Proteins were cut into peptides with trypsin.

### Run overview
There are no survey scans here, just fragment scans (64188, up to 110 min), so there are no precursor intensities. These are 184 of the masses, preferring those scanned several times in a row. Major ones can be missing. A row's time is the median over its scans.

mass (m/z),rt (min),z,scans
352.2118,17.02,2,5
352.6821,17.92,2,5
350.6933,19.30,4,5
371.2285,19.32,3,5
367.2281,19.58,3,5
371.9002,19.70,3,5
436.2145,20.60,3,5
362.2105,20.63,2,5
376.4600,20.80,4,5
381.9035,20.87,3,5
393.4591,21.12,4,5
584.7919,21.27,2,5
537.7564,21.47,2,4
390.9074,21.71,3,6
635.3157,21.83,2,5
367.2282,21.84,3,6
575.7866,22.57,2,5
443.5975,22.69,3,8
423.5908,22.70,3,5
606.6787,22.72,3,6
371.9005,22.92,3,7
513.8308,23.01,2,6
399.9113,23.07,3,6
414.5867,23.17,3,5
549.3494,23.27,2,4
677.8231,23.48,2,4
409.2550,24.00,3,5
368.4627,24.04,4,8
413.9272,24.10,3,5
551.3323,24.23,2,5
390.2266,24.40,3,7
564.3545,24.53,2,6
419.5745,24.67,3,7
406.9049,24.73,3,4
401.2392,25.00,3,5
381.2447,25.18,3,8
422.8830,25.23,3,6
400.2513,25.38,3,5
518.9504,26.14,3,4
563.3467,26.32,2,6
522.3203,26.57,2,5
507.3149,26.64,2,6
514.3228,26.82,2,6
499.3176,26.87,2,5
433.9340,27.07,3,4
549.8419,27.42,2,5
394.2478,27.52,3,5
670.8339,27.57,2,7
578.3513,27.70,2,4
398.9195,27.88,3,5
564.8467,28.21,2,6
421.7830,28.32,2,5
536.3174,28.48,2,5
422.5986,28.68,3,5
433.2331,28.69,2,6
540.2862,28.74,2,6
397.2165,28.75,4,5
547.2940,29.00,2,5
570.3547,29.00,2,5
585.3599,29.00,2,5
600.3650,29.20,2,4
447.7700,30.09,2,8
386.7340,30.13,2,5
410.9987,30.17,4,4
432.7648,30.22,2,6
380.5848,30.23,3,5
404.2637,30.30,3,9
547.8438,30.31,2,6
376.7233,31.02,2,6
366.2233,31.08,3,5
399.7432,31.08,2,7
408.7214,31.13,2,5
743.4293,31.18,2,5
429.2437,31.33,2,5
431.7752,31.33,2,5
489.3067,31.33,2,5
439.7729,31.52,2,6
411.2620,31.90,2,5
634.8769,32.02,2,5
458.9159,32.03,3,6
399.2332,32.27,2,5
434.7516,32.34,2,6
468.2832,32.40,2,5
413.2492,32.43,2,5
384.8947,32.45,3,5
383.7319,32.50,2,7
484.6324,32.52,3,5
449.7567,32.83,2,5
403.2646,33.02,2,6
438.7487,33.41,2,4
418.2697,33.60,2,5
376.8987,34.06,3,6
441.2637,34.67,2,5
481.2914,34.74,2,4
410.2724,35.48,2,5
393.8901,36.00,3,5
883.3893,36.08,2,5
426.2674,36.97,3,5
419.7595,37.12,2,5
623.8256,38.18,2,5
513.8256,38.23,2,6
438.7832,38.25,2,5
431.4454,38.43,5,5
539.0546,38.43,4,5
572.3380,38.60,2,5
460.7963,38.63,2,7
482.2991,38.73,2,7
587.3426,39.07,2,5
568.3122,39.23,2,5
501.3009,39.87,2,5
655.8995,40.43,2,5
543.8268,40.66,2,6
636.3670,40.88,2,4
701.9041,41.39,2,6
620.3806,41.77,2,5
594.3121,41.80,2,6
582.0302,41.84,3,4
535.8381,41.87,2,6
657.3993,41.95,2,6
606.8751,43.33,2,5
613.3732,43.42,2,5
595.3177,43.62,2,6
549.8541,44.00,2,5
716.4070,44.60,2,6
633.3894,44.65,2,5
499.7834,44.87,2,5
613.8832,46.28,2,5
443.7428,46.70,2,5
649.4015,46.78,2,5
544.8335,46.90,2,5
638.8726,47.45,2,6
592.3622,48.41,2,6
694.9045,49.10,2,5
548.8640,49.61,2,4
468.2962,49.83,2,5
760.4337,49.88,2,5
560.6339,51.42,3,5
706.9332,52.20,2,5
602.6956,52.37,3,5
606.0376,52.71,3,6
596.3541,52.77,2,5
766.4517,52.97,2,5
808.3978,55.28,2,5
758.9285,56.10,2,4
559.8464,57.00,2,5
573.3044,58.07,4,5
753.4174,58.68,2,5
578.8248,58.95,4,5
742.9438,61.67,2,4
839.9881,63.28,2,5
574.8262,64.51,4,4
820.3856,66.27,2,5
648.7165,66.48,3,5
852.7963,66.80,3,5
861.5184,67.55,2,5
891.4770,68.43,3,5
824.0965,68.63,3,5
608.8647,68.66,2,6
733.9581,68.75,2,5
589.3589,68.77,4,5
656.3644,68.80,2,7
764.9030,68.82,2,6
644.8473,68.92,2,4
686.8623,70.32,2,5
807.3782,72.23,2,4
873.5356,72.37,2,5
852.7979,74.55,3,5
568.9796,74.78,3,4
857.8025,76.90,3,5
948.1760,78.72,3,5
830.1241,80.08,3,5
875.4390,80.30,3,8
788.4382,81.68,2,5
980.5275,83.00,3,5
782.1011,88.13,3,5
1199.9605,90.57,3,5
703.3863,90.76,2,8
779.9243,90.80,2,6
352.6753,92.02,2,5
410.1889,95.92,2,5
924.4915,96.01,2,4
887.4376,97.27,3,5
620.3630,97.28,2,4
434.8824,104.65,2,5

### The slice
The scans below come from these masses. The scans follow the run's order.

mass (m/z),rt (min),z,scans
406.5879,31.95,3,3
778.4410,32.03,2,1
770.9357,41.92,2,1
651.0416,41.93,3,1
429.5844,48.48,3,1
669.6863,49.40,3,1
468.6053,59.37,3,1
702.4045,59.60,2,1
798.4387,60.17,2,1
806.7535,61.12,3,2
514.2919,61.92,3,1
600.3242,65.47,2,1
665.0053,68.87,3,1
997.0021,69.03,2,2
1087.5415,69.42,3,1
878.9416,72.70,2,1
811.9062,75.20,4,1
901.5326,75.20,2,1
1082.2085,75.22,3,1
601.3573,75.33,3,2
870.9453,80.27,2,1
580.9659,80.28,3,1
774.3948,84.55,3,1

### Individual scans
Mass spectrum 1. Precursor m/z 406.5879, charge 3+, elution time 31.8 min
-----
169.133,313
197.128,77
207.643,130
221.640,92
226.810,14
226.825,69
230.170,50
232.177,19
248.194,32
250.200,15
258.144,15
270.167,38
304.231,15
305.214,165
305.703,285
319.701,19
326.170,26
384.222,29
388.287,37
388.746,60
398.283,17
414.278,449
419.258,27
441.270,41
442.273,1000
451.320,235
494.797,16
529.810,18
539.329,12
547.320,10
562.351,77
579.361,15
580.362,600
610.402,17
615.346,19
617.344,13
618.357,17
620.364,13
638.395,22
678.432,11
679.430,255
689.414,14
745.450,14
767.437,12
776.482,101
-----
Marked peaks: 169.13 -> int(PV-CO) | 197.13 -> int(PV) | 305.21 -> intact tag | 326.17 -> int(PVE) | 388.75 -> y4++ | 442.27 -> b4 | 451.32 -> y1 | 539.33 -> b5 | 562.35 -> y2-H2O | 580.36 -> y2 | 638.40 -> b6 | 679.43 -> y3 | 767.44 -> b7 | 776.48 -> y4
Call: LSIQPVEK(+304.21), probability 0.65

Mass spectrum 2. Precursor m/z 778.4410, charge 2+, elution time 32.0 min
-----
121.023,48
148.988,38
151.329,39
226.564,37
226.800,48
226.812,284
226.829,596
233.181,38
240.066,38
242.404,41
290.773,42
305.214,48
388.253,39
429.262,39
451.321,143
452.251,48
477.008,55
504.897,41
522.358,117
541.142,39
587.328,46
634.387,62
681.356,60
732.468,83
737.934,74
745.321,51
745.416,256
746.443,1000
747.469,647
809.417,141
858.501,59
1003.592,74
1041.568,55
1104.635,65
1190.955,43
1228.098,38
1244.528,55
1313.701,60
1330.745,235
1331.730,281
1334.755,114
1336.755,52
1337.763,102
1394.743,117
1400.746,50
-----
Marked peaks: 305.21 -> intact tag | 451.32 -> y1 | 452.25 -> b1 | 522.36 -> y2 | 681.36 -> b3 | 745.42 -> b4-CH4SO | 746.44 -> p-CH4SO++ | 747.47 -> y4 | 809.42 -> b4 | 858.50 -> y5-NH3 | 1003.59 -> y6 | 1041.57 -> b7-CH4SO | 1104.64 -> y7
Call: (+304.21)-M(+15.99)TQQPQAK(+304.21), probability 0.99

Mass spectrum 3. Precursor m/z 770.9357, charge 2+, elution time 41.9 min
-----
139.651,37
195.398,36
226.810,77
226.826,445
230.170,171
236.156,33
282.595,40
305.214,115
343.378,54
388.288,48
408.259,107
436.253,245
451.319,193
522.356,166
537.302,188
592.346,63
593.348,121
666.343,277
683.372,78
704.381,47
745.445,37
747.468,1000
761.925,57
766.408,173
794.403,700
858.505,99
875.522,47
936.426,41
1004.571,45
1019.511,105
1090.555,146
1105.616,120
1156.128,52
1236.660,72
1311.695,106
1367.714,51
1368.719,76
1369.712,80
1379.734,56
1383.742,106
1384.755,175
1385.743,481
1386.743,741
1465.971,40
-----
Compared with scan 2, this peptide measures about 15.01 Da lighter. Shared peaks include scan 2's y1, y2 and y4. Shifted by that mass: scan 2's b3 to 666.34, b4 to 794.40.
Marked peaks: 305.21 -> intact tag | 408.26 -> a1 | 436.25 -> b1 | 451.32 -> y1 | 522.36 -> y2 | 537.30 -> b2 | 666.34 -> b3 | 747.47 -> y4 | 761.93 -> p-H2O++ | 766.41 -> a4 | 794.40 -> b4 | 858.51 -> y5-NH3 | 875.52 -> y5 | 1004.57 -> y6 | 1019.51 -> b6 | 1090.56 -> b7 | 1105.62 -> y7
Call: (+304.21)-MTQ(+0.98)QPQAK(+304.21), probability 0.99

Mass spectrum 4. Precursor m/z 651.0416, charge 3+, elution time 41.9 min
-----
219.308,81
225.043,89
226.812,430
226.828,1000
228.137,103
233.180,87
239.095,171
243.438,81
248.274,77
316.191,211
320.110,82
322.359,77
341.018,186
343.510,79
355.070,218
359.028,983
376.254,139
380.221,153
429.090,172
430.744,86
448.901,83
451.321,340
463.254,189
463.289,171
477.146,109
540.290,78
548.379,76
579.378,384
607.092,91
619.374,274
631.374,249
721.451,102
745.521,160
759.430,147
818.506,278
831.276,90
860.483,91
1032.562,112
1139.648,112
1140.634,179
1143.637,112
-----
Marked peaks: 376.25 -> b1 | 451.32 -> y1 | 463.29 -> b2 | 579.38 -> y3 | 631.37 -> b4 | 721.45 -> y5 | 759.43 -> b5 | 818.51 -> y6 | 860.48 -> b6 | 1032.56 -> b8
Call: (+304.21)-ASPAQTTATPAAGAK(+304.21), probability 0.99

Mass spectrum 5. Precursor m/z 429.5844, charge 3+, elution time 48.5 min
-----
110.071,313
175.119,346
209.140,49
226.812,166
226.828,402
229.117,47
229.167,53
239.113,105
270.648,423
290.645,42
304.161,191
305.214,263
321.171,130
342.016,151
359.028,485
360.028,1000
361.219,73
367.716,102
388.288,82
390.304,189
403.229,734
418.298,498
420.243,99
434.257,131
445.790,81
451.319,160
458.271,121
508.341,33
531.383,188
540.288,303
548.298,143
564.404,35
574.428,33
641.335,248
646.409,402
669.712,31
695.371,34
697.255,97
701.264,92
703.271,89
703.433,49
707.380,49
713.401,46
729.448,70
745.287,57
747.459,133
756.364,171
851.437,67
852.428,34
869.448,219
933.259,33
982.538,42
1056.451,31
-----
Marked peaks: 110.07 -> immonium H | 175.12 -> y1 | 229.12 -> int(LD) | 239.11 -> int(TH) | 270.65 -> y4++ | 304.16 -> y2 | 305.21 -> intact tag | 321.17 -> y5++ | 390.30 -> a1 | 403.23 -> y3 | 418.30 -> b1 | 531.38 -> b2 | 540.29 -> y4 | 641.34 -> y5 | 646.41 -> b3 | 729.45 -> b4-H2O | 747.46 -> b4 | 756.36 -> y6 | 851.44 -> y7-H2O | 852.43 -> y7-NH3 | 869.45 -> y7
Call: (+304.21)-ILDTHVER, probability 0.99

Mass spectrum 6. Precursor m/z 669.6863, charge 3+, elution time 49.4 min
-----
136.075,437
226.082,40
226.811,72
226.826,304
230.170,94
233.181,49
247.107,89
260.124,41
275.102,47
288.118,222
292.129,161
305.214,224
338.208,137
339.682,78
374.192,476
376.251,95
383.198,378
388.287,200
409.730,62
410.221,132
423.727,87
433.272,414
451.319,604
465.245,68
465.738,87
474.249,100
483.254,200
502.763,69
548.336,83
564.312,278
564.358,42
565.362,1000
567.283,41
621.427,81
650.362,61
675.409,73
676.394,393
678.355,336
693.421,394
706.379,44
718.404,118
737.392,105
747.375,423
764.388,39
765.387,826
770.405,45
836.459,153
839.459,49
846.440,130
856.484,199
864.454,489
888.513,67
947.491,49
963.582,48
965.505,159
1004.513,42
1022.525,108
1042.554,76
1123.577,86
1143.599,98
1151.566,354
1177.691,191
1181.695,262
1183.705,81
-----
Marked peaks: 136.08 -> immonium Y | 288.12 -> int(TGE) | 292.13 -> int(YQ) | 305.21 -> intact tag | 433.27 -> b1 | 451.32 -> y1 | 548.34 -> y2-NH3 | 564.31 -> b2 | 565.36 -> y2 | 650.36 -> a3 | 675.41 -> y3-H2O | 676.39 -> y3-NH3 | 678.36 -> b3 | 693.42 -> y3 | 737.39 -> a4 | 747.38 -> b4-H2O | 765.39 -> b4 | 836.46 -> a5 | 839.46 -> y4-NH3 | 846.44 -> b5-H2O | 856.48 -> y4 | 864.45 -> b5 | 947.49 -> b6-H2O | 965.51 -> b6 | 1004.51 -> b7-H2O | 1022.53 -> b7 | 1042.55 -> y6 | 1123.58 -> a8 | 1143.60 -> y7 | 1151.57 -> b8
Call: (+304.21)-QMNSVTGEYQNK(+304.21), probability 0.99

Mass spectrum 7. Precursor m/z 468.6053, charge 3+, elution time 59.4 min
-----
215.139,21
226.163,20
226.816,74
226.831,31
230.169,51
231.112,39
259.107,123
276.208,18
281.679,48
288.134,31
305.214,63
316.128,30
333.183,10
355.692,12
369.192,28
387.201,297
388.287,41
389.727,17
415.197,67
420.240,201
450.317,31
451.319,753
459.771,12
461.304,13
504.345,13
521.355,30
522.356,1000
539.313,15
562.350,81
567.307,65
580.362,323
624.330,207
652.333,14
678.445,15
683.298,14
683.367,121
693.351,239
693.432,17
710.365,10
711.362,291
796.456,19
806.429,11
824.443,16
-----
Marked peaks: 226.16 -> y1++ | 281.68 -> y2-H2O++ | 305.21 -> intact tag | 420.24 -> b1 | 451.32 -> y1 | 539.31 -> a2 | 562.35 -> y2-H2O | 567.31 -> b2 | 580.36 -> y2 | 624.33 -> b3 | 683.37 -> a4 | 693.35 -> b4-H2O | 711.36 -> b4 | 796.46 -> a5 | 806.43 -> b5-H2O | 824.44 -> b5
Call: (+304.21)-DFGSIEK(+304.21), probability 0.98

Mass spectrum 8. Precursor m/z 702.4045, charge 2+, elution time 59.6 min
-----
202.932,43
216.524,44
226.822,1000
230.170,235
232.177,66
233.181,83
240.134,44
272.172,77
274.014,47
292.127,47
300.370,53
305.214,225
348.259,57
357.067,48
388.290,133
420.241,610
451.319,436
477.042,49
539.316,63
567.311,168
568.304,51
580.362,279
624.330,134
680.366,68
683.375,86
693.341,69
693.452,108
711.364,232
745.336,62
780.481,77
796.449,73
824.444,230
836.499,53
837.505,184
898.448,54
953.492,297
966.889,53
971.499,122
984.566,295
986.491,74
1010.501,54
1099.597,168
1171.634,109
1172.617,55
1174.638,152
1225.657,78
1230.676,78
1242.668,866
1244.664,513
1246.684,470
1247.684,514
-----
Same neutral mass as scan 7, in a different charge state and at about the same time. Recurring here: that scan's b1, b2, b3, b4, b5, y1 and y2.
Marked peaks: 292.13 -> int(FGS) | 305.21 -> intact tag | 420.24 -> b1 | 451.32 -> y1 | 539.32 -> a2 | 567.31 -> b2 | 580.36 -> y2 | 624.33 -> b3 | 693.34 -> b4-H2O | 693.45 -> y3 | 711.36 -> b4 | 780.48 -> y4 | 796.45 -> a5 | 824.44 -> b5 | 837.51 -> y5 | 953.49 -> b6 | 984.57 -> y6
Call: (+304.21)-DFGSIEK(+304.21), probability 0.99

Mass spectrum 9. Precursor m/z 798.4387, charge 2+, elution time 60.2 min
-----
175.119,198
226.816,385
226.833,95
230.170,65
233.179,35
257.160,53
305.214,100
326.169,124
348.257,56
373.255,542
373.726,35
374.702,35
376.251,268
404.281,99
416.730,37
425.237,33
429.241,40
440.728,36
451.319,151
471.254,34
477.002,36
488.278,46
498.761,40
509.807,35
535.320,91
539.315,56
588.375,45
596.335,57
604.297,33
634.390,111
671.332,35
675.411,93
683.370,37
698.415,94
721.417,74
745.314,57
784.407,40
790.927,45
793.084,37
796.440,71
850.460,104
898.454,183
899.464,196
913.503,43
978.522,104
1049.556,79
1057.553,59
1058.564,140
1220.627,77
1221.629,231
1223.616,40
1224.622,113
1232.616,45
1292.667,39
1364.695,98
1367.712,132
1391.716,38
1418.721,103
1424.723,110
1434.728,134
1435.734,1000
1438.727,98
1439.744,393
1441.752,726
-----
Marked peaks: 175.12 -> y1 | 257.16 -> y2-NH3 | 305.21 -> intact tag | 326.17 -> int(PIN(+0.98)) | 348.26 -> a1 | 373.26 -> y3 | 376.25 -> b1 | 425.24 -> int(PIN(+0.98)V) | 471.25 -> y4-NH3 | 488.28 -> y4 | 539.32 -> b2 | 596.34 -> b3 | 683.37 -> b4 | 698.42 -> y6 | 784.41 -> b5 | 898.45 -> b6 | 899.46 -> b6 iso1 | 913.50 -> y8 | 1057.55 -> y10 | 1220.63 -> y11 | 1223.62 -> b9
Call: (+304.21)-AYGSTNPIN(+0.98)VVR, probability 0.99

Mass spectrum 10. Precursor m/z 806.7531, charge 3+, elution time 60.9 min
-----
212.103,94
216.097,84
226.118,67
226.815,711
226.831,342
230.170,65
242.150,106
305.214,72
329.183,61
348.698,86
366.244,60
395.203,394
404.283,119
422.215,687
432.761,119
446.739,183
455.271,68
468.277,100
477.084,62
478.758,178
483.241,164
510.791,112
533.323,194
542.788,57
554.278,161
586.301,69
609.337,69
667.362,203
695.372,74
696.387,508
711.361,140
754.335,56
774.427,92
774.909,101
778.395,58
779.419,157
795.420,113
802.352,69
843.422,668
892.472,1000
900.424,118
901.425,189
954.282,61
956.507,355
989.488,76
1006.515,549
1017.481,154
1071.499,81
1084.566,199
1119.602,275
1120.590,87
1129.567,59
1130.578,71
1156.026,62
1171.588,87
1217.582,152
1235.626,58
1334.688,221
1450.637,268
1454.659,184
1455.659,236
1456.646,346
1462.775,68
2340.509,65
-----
Marked peaks: 212.10 -> int(NP) | 216.10 -> int(QS) | 226.12 -> int(PQ) | 242.15 -> int(LQ) | 305.21 -> intact tag | 329.18 -> int(LQS) | 404.28 -> b1 | 446.74 -> y9++ | 483.24 -> y5 | 533.32 -> b2 | 554.28 -> y6 | 667.36 -> y7 | 696.39 -> b3 | 778.40 -> y8-NH3 | 779.42 -> y15-H2O++ | 795.42 -> y8 | 843.42 -> b4 | 892.47 -> y9 | 956.51 -> b5 | 989.49 -> y10-NH3 | 1006.52 -> y10 | 1084.57 -> b6 | 1119.60 -> y11 | 1171.59 -> b7 | 1334.69 -> y13 | 1462.78 -> b10-CH4SO
Call: (+304.21)-VEYM(+15.99)LQSQINPQLAGHGGR, probability 0.99

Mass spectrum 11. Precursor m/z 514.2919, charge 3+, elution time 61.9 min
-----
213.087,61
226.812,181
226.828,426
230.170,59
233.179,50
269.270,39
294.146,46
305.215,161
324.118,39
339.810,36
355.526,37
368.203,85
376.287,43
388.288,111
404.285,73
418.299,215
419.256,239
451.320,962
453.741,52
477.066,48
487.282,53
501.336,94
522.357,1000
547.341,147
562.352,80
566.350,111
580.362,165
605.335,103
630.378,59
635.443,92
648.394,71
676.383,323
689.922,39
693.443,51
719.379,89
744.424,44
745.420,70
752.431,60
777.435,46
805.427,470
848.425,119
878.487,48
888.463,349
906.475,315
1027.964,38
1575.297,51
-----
Marked peaks: 305.22 -> intact tag | 419.26 -> b1 | 451.32 -> y1 | 562.35 -> y2-H2O | 580.36 -> y2 | 605.34 -> b2 | 693.44 -> y3 | 719.38 -> b3 | 848.43 -> b4
Call: (+304.21)-NWNELEK(+304.21), probability 0.98

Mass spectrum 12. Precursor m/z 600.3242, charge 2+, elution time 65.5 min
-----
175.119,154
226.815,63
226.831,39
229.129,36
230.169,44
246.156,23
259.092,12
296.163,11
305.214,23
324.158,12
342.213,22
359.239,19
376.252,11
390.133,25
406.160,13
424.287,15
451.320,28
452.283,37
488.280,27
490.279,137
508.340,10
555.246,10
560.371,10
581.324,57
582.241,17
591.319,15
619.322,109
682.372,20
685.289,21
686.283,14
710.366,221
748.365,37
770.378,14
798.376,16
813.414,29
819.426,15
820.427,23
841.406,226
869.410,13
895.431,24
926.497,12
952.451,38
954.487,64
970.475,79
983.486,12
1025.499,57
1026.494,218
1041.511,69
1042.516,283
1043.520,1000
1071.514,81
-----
Marked peaks: 175.12 -> y1 | 229.13 -> y2-NH3 | 246.16 -> y2 | 305.21 -> intact tag | 342.21 -> y3-NH3 | 359.24 -> y3 | 390.13 -> int(EEM) | 424.29 -> a1 | 452.28 -> b1 | 490.28 -> y4 | 581.32 -> b2 | 591.32 -> p-H2O++ | 619.32 -> y5 | 682.37 -> a3 | 710.37 -> b3 | 748.37 -> y6 | 813.41 -> a4 | 841.41 -> b4 | 926.50 -> a5 | 954.49 -> b5
Call: (+304.21)-FEEMIAR, probability 0.99

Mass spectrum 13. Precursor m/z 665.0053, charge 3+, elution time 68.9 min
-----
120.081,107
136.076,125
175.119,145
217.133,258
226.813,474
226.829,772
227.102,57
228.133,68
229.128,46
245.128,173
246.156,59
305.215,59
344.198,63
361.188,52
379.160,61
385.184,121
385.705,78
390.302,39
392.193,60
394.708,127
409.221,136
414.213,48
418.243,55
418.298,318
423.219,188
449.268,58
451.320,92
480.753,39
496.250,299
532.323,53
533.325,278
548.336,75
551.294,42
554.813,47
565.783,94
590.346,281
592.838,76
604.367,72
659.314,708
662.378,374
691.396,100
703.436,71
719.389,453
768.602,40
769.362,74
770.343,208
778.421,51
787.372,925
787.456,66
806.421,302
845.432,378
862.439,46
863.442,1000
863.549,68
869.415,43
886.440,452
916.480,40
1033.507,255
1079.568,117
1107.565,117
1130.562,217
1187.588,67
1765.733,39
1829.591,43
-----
Marked peaks: 120.08 -> immonium F | 136.08 -> immonium Y | 175.12 -> y1 | 217.13 -> int(PF-CO) | 228.13 -> int(VQ) | 229.13 -> y2-NH3 | 245.13 -> int(PF) | 246.16 -> y2 | 305.22 -> intact tag | 344.20 -> int(PFV) | 379.16 -> int(QYS) | 385.18 -> y6-H2O++ | 390.30 -> a1 | 392.19 -> y3-NH3 | 409.22 -> y3 | 418.30 -> b1 | 496.25 -> y4 | 533.33 -> b2 | 565.78 -> y9++ | 590.35 -> b3 | 659.31 -> y5 | 691.40 -> a4 | 719.39 -> b4 | 769.36 -> y6-H2O | 770.34 -> y6-NH3 | 778.42 -> a5 | 787.37 -> y6 | 806.42 -> b5 | 845.43 -> b6-H2O | 863.44 -> b6 | 869.42 -> y7-NH3 | 886.44 -> y7 | 1033.51 -> y8 | 1079.57 -> a8 | 1107.57 -> b8 | 1130.56 -> y9 | 1187.59 -> y10
Call: (+304.21)-LDGESGPFVQYSYAR, probability 0.99

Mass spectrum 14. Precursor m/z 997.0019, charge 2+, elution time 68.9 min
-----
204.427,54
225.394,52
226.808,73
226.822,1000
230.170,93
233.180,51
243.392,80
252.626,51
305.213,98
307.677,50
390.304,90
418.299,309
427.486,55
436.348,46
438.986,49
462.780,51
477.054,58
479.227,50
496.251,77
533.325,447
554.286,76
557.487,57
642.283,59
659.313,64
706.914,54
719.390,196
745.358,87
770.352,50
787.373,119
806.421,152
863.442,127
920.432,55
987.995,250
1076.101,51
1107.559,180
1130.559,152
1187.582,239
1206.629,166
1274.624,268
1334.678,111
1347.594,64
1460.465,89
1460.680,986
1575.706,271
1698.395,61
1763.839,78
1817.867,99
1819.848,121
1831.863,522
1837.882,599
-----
Same neutral mass as scan 13, at another charge and at about the same time. Shared peaks include scan 13's b5, b6, b8, y4, y5, y6, y9 and y10.
Marked peaks: 305.21 -> intact tag | 390.30 -> a1 | 418.30 -> b1 | 479.23 -> y4-NH3 | 496.25 -> y4 | 533.33 -> b2 | 642.28 -> y5-NH3 | 659.31 -> y5 | 719.39 -> b4 | 770.35 -> y6-NH3 | 787.37 -> y6 | 806.42 -> b5 | 863.44 -> b6 | 988.00 -> p-H2O++ | 1107.56 -> b8 | 1130.56 -> y9 | 1187.58 -> y10 | 1206.63 -> b9 | 1274.62 -> y11 | 1334.68 -> b10 | 1460.68 -> y13 | 1575.71 -> y14
Call: (+304.21)-LDGESGPFVQYSYAR, probability 0.99

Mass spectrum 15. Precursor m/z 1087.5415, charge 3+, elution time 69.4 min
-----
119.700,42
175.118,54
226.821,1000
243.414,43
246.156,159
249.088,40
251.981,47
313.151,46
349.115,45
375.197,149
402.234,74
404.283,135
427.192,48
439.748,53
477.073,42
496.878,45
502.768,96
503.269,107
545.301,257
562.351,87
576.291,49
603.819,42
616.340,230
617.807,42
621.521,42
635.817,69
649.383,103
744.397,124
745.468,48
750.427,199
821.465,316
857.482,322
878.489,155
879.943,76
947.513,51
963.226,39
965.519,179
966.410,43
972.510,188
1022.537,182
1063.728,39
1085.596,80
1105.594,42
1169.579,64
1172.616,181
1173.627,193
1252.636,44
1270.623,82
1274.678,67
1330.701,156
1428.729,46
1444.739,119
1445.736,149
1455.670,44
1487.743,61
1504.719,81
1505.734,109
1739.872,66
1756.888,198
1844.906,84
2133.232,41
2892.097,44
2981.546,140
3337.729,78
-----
Marked peaks: 175.12 -> y1 | 246.16 -> y2 | 249.09 -> int(M(+15.99)T) | 313.15 -> int(PSQ) | 349.12 -> int(GSGM(+15.99)) | 375.20 -> y3 | 404.28 -> b1 | 427.19 -> int(PSQN) | 545.30 -> y5 | 562.35 -> b3 | 616.34 -> y6 | 649.38 -> b4 | 744.40 -> y7 | 750.43 -> b5 | 821.47 -> b6 | 857.48 -> y8 | 878.49 -> b7 | 947.51 -> b8-H2O | 965.52 -> b8 | 972.51 -> y9 | 1022.54 -> b9 | 1085.60 -> y10 | 1169.58 -> b10 | 1172.62 -> y11 | 1173.63 -> y11 iso1 | 1270.62 -> b11 | 1330.70 -> y13 | 1444.74 -> y14 | 1445.74 -> y14 iso1 | 1504.72 -> b13 | 1505.73 -> b13 iso1 | 1739.87 -> y17-NH3 | 1756.89 -> y17
Call: (+304.21)-VGTSTAGSGM(+15.99)TFSPSQNGTSLDLQAGLEAR, probability 0.99

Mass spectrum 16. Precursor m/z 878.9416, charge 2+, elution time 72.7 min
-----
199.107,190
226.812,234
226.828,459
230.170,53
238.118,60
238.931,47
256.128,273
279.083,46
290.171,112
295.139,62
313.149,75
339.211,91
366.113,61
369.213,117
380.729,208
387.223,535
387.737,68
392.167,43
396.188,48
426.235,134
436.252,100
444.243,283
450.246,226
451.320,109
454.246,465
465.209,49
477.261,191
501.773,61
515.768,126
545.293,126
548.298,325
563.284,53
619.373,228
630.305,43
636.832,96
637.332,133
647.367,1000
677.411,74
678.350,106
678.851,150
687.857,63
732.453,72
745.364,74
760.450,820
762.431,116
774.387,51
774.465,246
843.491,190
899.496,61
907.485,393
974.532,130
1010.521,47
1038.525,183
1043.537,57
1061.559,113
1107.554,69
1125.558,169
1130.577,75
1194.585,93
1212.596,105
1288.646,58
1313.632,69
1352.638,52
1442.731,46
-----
Marked peaks: 199.11 -> int(PT) | 238.12 -> int(TGP-H2O) | 256.13 -> int(TGP) | 279.08 -> int(M(+15.99)M) | 290.17 -> y3 | 313.15 -> int(GPTG) | 366.11 -> int(M(+15.99)MS) | 369.21 -> y4-H2O | 387.22 -> y4 | 392.17 -> int(IM(+15.99)M) | 426.24 -> y5-H2O | 444.24 -> y5 | 477.26 -> b2 | 545.29 -> y6 | 548.30 -> b3 | 619.37 -> a4 | 647.37 -> b4 | 732.45 -> a5 | 760.45 -> b5 | 843.49 -> b6-CH4SO | 907.49 -> b6 | 974.53 -> b7-CH4SO | 1038.53 -> b7 | 1061.56 -> b8-CH4SO | 1107.55 -> b8-H2O | 1125.56 -> b8 | 1194.59 -> b9-H2O | 1212.60 -> b9 | 1313.63 -> b10 | 1352.64 -> b11-H2O
Call: (+304.21)-GDAVIM(+15.99)MSSTGPTGI, probability 0.99

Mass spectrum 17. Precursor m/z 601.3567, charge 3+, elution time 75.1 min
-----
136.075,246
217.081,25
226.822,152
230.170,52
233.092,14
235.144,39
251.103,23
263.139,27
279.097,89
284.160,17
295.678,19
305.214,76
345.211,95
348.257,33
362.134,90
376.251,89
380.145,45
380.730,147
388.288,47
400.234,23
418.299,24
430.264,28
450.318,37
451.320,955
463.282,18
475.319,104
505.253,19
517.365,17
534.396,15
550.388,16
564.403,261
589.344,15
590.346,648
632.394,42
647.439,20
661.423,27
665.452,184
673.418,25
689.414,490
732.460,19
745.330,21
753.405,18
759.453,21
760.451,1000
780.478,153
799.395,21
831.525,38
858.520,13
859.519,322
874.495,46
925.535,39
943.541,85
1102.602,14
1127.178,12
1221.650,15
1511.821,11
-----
Marked peaks: 136.08 -> immonium Y | 217.08 -> int(DT) | 235.14 -> int(VY-CO) | 251.10 -> int(YD-CO) | 263.14 -> int(VY) | 279.10 -> int(YD) | 305.21 -> intact tag | 348.26 -> a1 | 362.13 -> int(YDT-H2O) | 376.25 -> b1 | 380.15 -> int(YDT) | 451.32 -> y1 | 475.32 -> b2 | 564.40 -> y2 | 590.35 -> b3 | 647.44 -> y3-H2O | 661.42 -> a4 | 665.45 -> y3 | 689.41 -> b4 | 732.46 -> a5 | 760.45 -> b5 | 780.48 -> y4 | 831.53 -> a6 | 859.52 -> b6 | 925.54 -> y5-H2O | 943.54 -> y5
Call: (+304.21)-AVDVAVYDTIK(+304.21), probability 0.99

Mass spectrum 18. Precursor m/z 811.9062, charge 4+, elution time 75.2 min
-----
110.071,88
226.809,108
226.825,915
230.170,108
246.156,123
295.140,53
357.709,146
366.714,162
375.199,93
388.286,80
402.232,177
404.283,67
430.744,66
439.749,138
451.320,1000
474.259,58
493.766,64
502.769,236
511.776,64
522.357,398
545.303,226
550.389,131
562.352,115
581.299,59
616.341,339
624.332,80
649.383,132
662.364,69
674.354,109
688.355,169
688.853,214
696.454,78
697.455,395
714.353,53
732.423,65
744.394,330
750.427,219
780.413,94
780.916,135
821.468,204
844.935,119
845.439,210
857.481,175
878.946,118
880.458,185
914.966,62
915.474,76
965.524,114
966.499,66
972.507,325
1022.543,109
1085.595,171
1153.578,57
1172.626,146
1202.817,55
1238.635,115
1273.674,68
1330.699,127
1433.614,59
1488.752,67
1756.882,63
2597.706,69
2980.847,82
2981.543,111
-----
Compared with scan 15, this peptide measures about 16.01 Da lighter. The peaks in common include that scan's y6, y7, y8, y9, y10, y11, y13 and y17. Shifted by that mass: that scan's b10 to 1153.58.
Marked peaks: 246.16 -> y2 | 375.20 -> y3 | 404.28 -> b1 | 545.30 -> y5 | 562.35 -> b3 | 616.34 -> y6 | 649.38 -> b4 | 714.35 -> y14-NH3++ | 732.42 -> b5-H2O | 744.39 -> y7 | 750.43 -> b5 | 821.47 -> b6 | 857.48 -> y8 | 878.95 -> y17++ | 965.52 -> b8 | 972.51 -> y9 | 1022.54 -> b9 | 1085.60 -> y10 | 1153.58 -> b10 | 1172.63 -> y11 | 1273.67 -> y12 | 1330.70 -> y13 | 1756.88 -> y17
Call: (+304.21)-VGTSTAGSGMTFSPSQNGTSLDLQAGLEAR, probability 0.99

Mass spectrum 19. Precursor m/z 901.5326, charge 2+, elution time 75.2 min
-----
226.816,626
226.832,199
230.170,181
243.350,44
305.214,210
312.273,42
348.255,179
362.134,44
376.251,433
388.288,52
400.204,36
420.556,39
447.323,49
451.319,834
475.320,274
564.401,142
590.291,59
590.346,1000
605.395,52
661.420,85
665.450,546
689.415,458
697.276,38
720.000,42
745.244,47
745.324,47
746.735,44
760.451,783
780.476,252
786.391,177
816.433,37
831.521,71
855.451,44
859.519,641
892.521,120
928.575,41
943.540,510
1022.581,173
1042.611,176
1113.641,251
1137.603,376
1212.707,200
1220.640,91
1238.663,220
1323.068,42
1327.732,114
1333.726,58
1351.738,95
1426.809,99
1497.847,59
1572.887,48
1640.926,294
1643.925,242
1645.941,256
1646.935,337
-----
Same neutral mass as scan 17, in a different charge state and at about the same time. Shared peaks include scan 17's b4, b5, b6, y1, y2, y3, y4 and y5.
Marked peaks: 305.21 -> intact tag | 348.26 -> a1 | 376.25 -> b1 | 447.32 -> a2 | 451.32 -> y1 | 475.32 -> b2 | 564.40 -> y2 | 590.35 -> b3 | 661.42 -> a4 | 665.45 -> y3 | 689.42 -> b4 | 760.45 -> b5 | 780.48 -> y4 | 831.52 -> a6 | 859.52 -> b6 | 892.52 -> p-H2O++ | 943.54 -> y5 | 1022.58 -> b7 | 1042.61 -> y6 | 1113.64 -> y7 | 1137.60 -> b8 | 1212.71 -> y8 | 1220.64 -> b9-H2O | 1238.66 -> b9 | 1327.73 -> y9 | 1333.73 -> b10-H2O | 1351.74 -> b10 | 1426.81 -> y10
Call: (+304.21)-AVDVAVYDTIK(+304.21), probability 0.99

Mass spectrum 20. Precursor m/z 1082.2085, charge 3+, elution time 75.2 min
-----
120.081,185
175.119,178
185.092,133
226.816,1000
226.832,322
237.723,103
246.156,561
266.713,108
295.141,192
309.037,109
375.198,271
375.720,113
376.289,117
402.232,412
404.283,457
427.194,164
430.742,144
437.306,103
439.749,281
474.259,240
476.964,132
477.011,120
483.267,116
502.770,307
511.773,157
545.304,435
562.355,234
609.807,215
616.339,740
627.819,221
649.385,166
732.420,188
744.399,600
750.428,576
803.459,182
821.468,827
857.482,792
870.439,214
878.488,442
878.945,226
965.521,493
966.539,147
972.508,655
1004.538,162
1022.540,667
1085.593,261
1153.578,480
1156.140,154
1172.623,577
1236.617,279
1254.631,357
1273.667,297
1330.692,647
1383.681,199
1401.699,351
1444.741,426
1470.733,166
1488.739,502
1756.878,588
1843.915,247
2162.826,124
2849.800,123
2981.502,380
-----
Same neutral mass as scan 18, at another charge and at about the same time. Recurring here: scan 18's y8, y9, y10, y11, y12, y13, y17 and y17++.
Marked peaks: 120.08 -> immonium F | 175.12 -> y1 | 185.09 -> int(SP) | 246.16 -> y2 | 375.20 -> y3 | 376.29 -> a1 | 404.28 -> b1 | 427.19 -> int(PSQN) | 545.30 -> y5 | 562.36 -> b3 | 616.34 -> y6 | 649.39 -> b4 | 732.42 -> b5-H2O | 744.40 -> y7 | 750.43 -> b5 | 803.46 -> b6-H2O | 821.47 -> b6 | 857.48 -> y8 | 878.49 -> b7 | 878.95 -> y17++ | 965.52 -> b8 | 972.51 -> y9 | 1004.54 -> b9-H2O | 1022.54 -> b9 | 1085.59 -> y10 | 1153.58 -> b10 | 1172.62 -> y11 | 1236.62 -> b11-H2O | 1254.63 -> b11 | 1273.67 -> y12 | 1330.69 -> y13 | 1383.68 -> b12-H2O | 1401.70 -> b12 | 1444.74 -> y14 | 1488.74 -> b13 | 1756.88 -> y17 | 1843.92 -> y18
Call: (+304.21)-VGTSTAGSGMTFSPSQNGTSLDLQAGLEAR, probability 0.99

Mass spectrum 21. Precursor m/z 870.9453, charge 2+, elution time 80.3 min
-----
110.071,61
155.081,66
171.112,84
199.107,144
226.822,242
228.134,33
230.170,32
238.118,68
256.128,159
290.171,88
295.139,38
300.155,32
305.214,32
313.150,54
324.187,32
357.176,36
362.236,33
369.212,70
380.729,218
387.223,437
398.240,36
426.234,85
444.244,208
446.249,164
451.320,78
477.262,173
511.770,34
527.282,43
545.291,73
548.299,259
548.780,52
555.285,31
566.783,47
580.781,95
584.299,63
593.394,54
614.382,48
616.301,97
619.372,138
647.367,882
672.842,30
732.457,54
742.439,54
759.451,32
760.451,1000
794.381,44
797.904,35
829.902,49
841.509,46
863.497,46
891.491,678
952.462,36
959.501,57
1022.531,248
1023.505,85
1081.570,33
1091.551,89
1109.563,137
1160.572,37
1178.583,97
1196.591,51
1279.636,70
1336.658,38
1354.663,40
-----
Against scan 16, this peptide measures about 15.99 Da lighter. The peaks in common include scan 16's b2, b3, b4, b5, y3, y4, y5 and y6. Moved by the same mass: scan 16's b6 to 891.49, b7 to 1022.53, b8 to 1109.56, b9 to 1196.59.
Marked peaks: 155.08 -> int(GP) | 171.11 -> y2-H2O | 199.11 -> int(PT) | 238.12 -> int(TGP-H2O) | 256.13 -> int(TGP) | 290.17 -> y3 | 305.21 -> intact tag | 313.15 -> int(GPTG) | 357.18 -> int(TGPT) | 362.24 -> b1 | 369.21 -> y4-H2O | 387.22 -> y4 | 426.23 -> y5-H2O | 444.24 -> y5 | 477.26 -> b2 | 527.28 -> y6-H2O | 545.29 -> y6 | 548.30 -> b3 | 619.37 -> a4 | 647.37 -> b4 | 732.46 -> a5 | 742.44 -> b5-H2O | 760.45 -> b5 | 863.50 -> a6 | 891.49 -> b6 | 1022.53 -> b7 | 1081.57 -> a8 | 1091.55 -> b8-H2O | 1109.56 -> b8 | 1178.58 -> b9-H2O | 1196.59 -> b9 | 1279.64 -> b10-H2O | 1336.66 -> b11-H2O | 1354.66 -> b11
Call: (+304.21)-GDAVIMMSSTGPTGI, probability 0.99

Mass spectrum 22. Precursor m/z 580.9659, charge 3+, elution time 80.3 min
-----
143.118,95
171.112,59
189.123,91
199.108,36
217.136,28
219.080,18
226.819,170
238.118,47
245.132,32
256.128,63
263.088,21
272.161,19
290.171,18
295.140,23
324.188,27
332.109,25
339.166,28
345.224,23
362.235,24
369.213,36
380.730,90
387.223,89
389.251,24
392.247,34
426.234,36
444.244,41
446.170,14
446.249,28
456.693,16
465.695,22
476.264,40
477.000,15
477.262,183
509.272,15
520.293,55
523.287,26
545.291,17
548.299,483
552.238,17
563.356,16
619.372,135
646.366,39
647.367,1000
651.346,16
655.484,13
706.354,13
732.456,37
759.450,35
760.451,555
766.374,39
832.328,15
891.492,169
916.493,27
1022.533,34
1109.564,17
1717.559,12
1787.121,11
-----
Same neutral mass as scan 21, at another charge and at about the same time. Shared peaks include that scan's b5, b6, b7, b8, y3, y4, y5 and y6.
Marked peaks: 171.11 -> y2-H2O | 189.12 -> y2 | 199.11 -> int(PT) | 217.14 -> int(IM-CO) | 219.08 -> int(MS) | 238.12 -> int(TGP-H2O) | 245.13 -> int(IM) | 256.13 -> int(TGP) | 263.09 -> int(MM) | 272.16 -> y3-H2O | 290.17 -> y3 | 362.24 -> b1 | 369.21 -> y4-H2O | 387.22 -> y4 | 426.23 -> y5-H2O | 444.24 -> y5 | 477.26 -> b2 | 545.29 -> y6 | 548.30 -> b3 | 619.37 -> a4 | 647.37 -> b4 | 732.46 -> a5 | 760.45 -> b5 | 891.49 -> b6 | 1022.53 -> b7 | 1109.56 -> b8
Call: (+304.21)-GDAVIMMSSTGPTGI, probability 0.99

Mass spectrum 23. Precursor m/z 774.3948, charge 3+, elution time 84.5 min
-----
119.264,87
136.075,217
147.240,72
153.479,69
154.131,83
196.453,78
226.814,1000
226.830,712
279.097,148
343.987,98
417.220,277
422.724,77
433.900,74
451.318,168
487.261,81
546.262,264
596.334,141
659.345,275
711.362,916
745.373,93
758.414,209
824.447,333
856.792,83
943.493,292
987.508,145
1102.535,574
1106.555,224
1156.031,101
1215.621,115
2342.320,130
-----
Marked peaks: 136.08 -> immonium Y | 279.10 -> int(YD) | 417.22 -> y4 | 546.26 -> y5 | 596.33 -> b3 | 659.35 -> y6 | 711.36 -> b4 | 758.41 -> y7 | 824.45 -> b5 | 943.49 -> y9 | 987.51 -> b6 | 1102.54 -> b7 | 1106.56 -> y10 | 1215.62 -> b8
Call: (+304.21)-YGADIYDIYGQVIEGQGR, probability 0.99

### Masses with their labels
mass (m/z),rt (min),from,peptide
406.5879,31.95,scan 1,LSIQPVEK(+304.21) (uncertain)
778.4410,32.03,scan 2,(+304.21)-M(+15.99)TQQPQAK(+304.21)
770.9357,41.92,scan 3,(+304.21)-MTQ(+0.98)QPQAK(+304.21)
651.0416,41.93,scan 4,(+304.21)-ASPAQTTATPAAGAK(+304.21)
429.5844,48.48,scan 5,(+304.21)-ILDTHVER
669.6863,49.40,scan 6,(+304.21)-QMNSVTGEYQNK(+304.21)
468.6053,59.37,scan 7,(+304.21)-DFGSIEK(+304.21)
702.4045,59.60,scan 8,(+304.21)-DFGSIEK(+304.21)
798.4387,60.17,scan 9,(+304.21)-AYGSTNPIN(+0.98)VVR
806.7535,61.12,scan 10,(+304.21)-VEYM(+15.99)LQSQINPQLAGHGGR
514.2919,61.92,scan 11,(+304.21)-NWNELEK(+304.21)
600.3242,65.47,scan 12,(+304.21)-FEEMIAR
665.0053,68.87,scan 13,(+304.21)-LDGESGPFVQYSYAR
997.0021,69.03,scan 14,(+304.21)-LDGESGPFVQYSYAR
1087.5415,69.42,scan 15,(+304.21)-VGTSTAGSGM(+15.99)TFSPSQNGTSLDLQAGLEAR
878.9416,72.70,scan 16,(+304.21)-GDAVIM(+15.99)MSSTGPTGI
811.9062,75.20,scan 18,(+304.21)-VGTSTAGSGMTFSPSQNGTSLDLQAGLEAR
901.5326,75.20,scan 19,(+304.21)-AVDVAVYDTIK(+304.21)
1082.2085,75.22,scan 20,(+304.21)-VGTSTAGSGMTFSPSQNGTSLDLQAGLEAR
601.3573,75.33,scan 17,(+304.21)-AVDVAVYDTIK(+304.21)
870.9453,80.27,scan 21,(+304.21)-GDAVIMMSSTGPTGI
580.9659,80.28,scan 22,(+304.21)-GDAVIMMSSTGPTGI
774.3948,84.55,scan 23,(+304.21)-YGADIYDIYGQVIEGQGR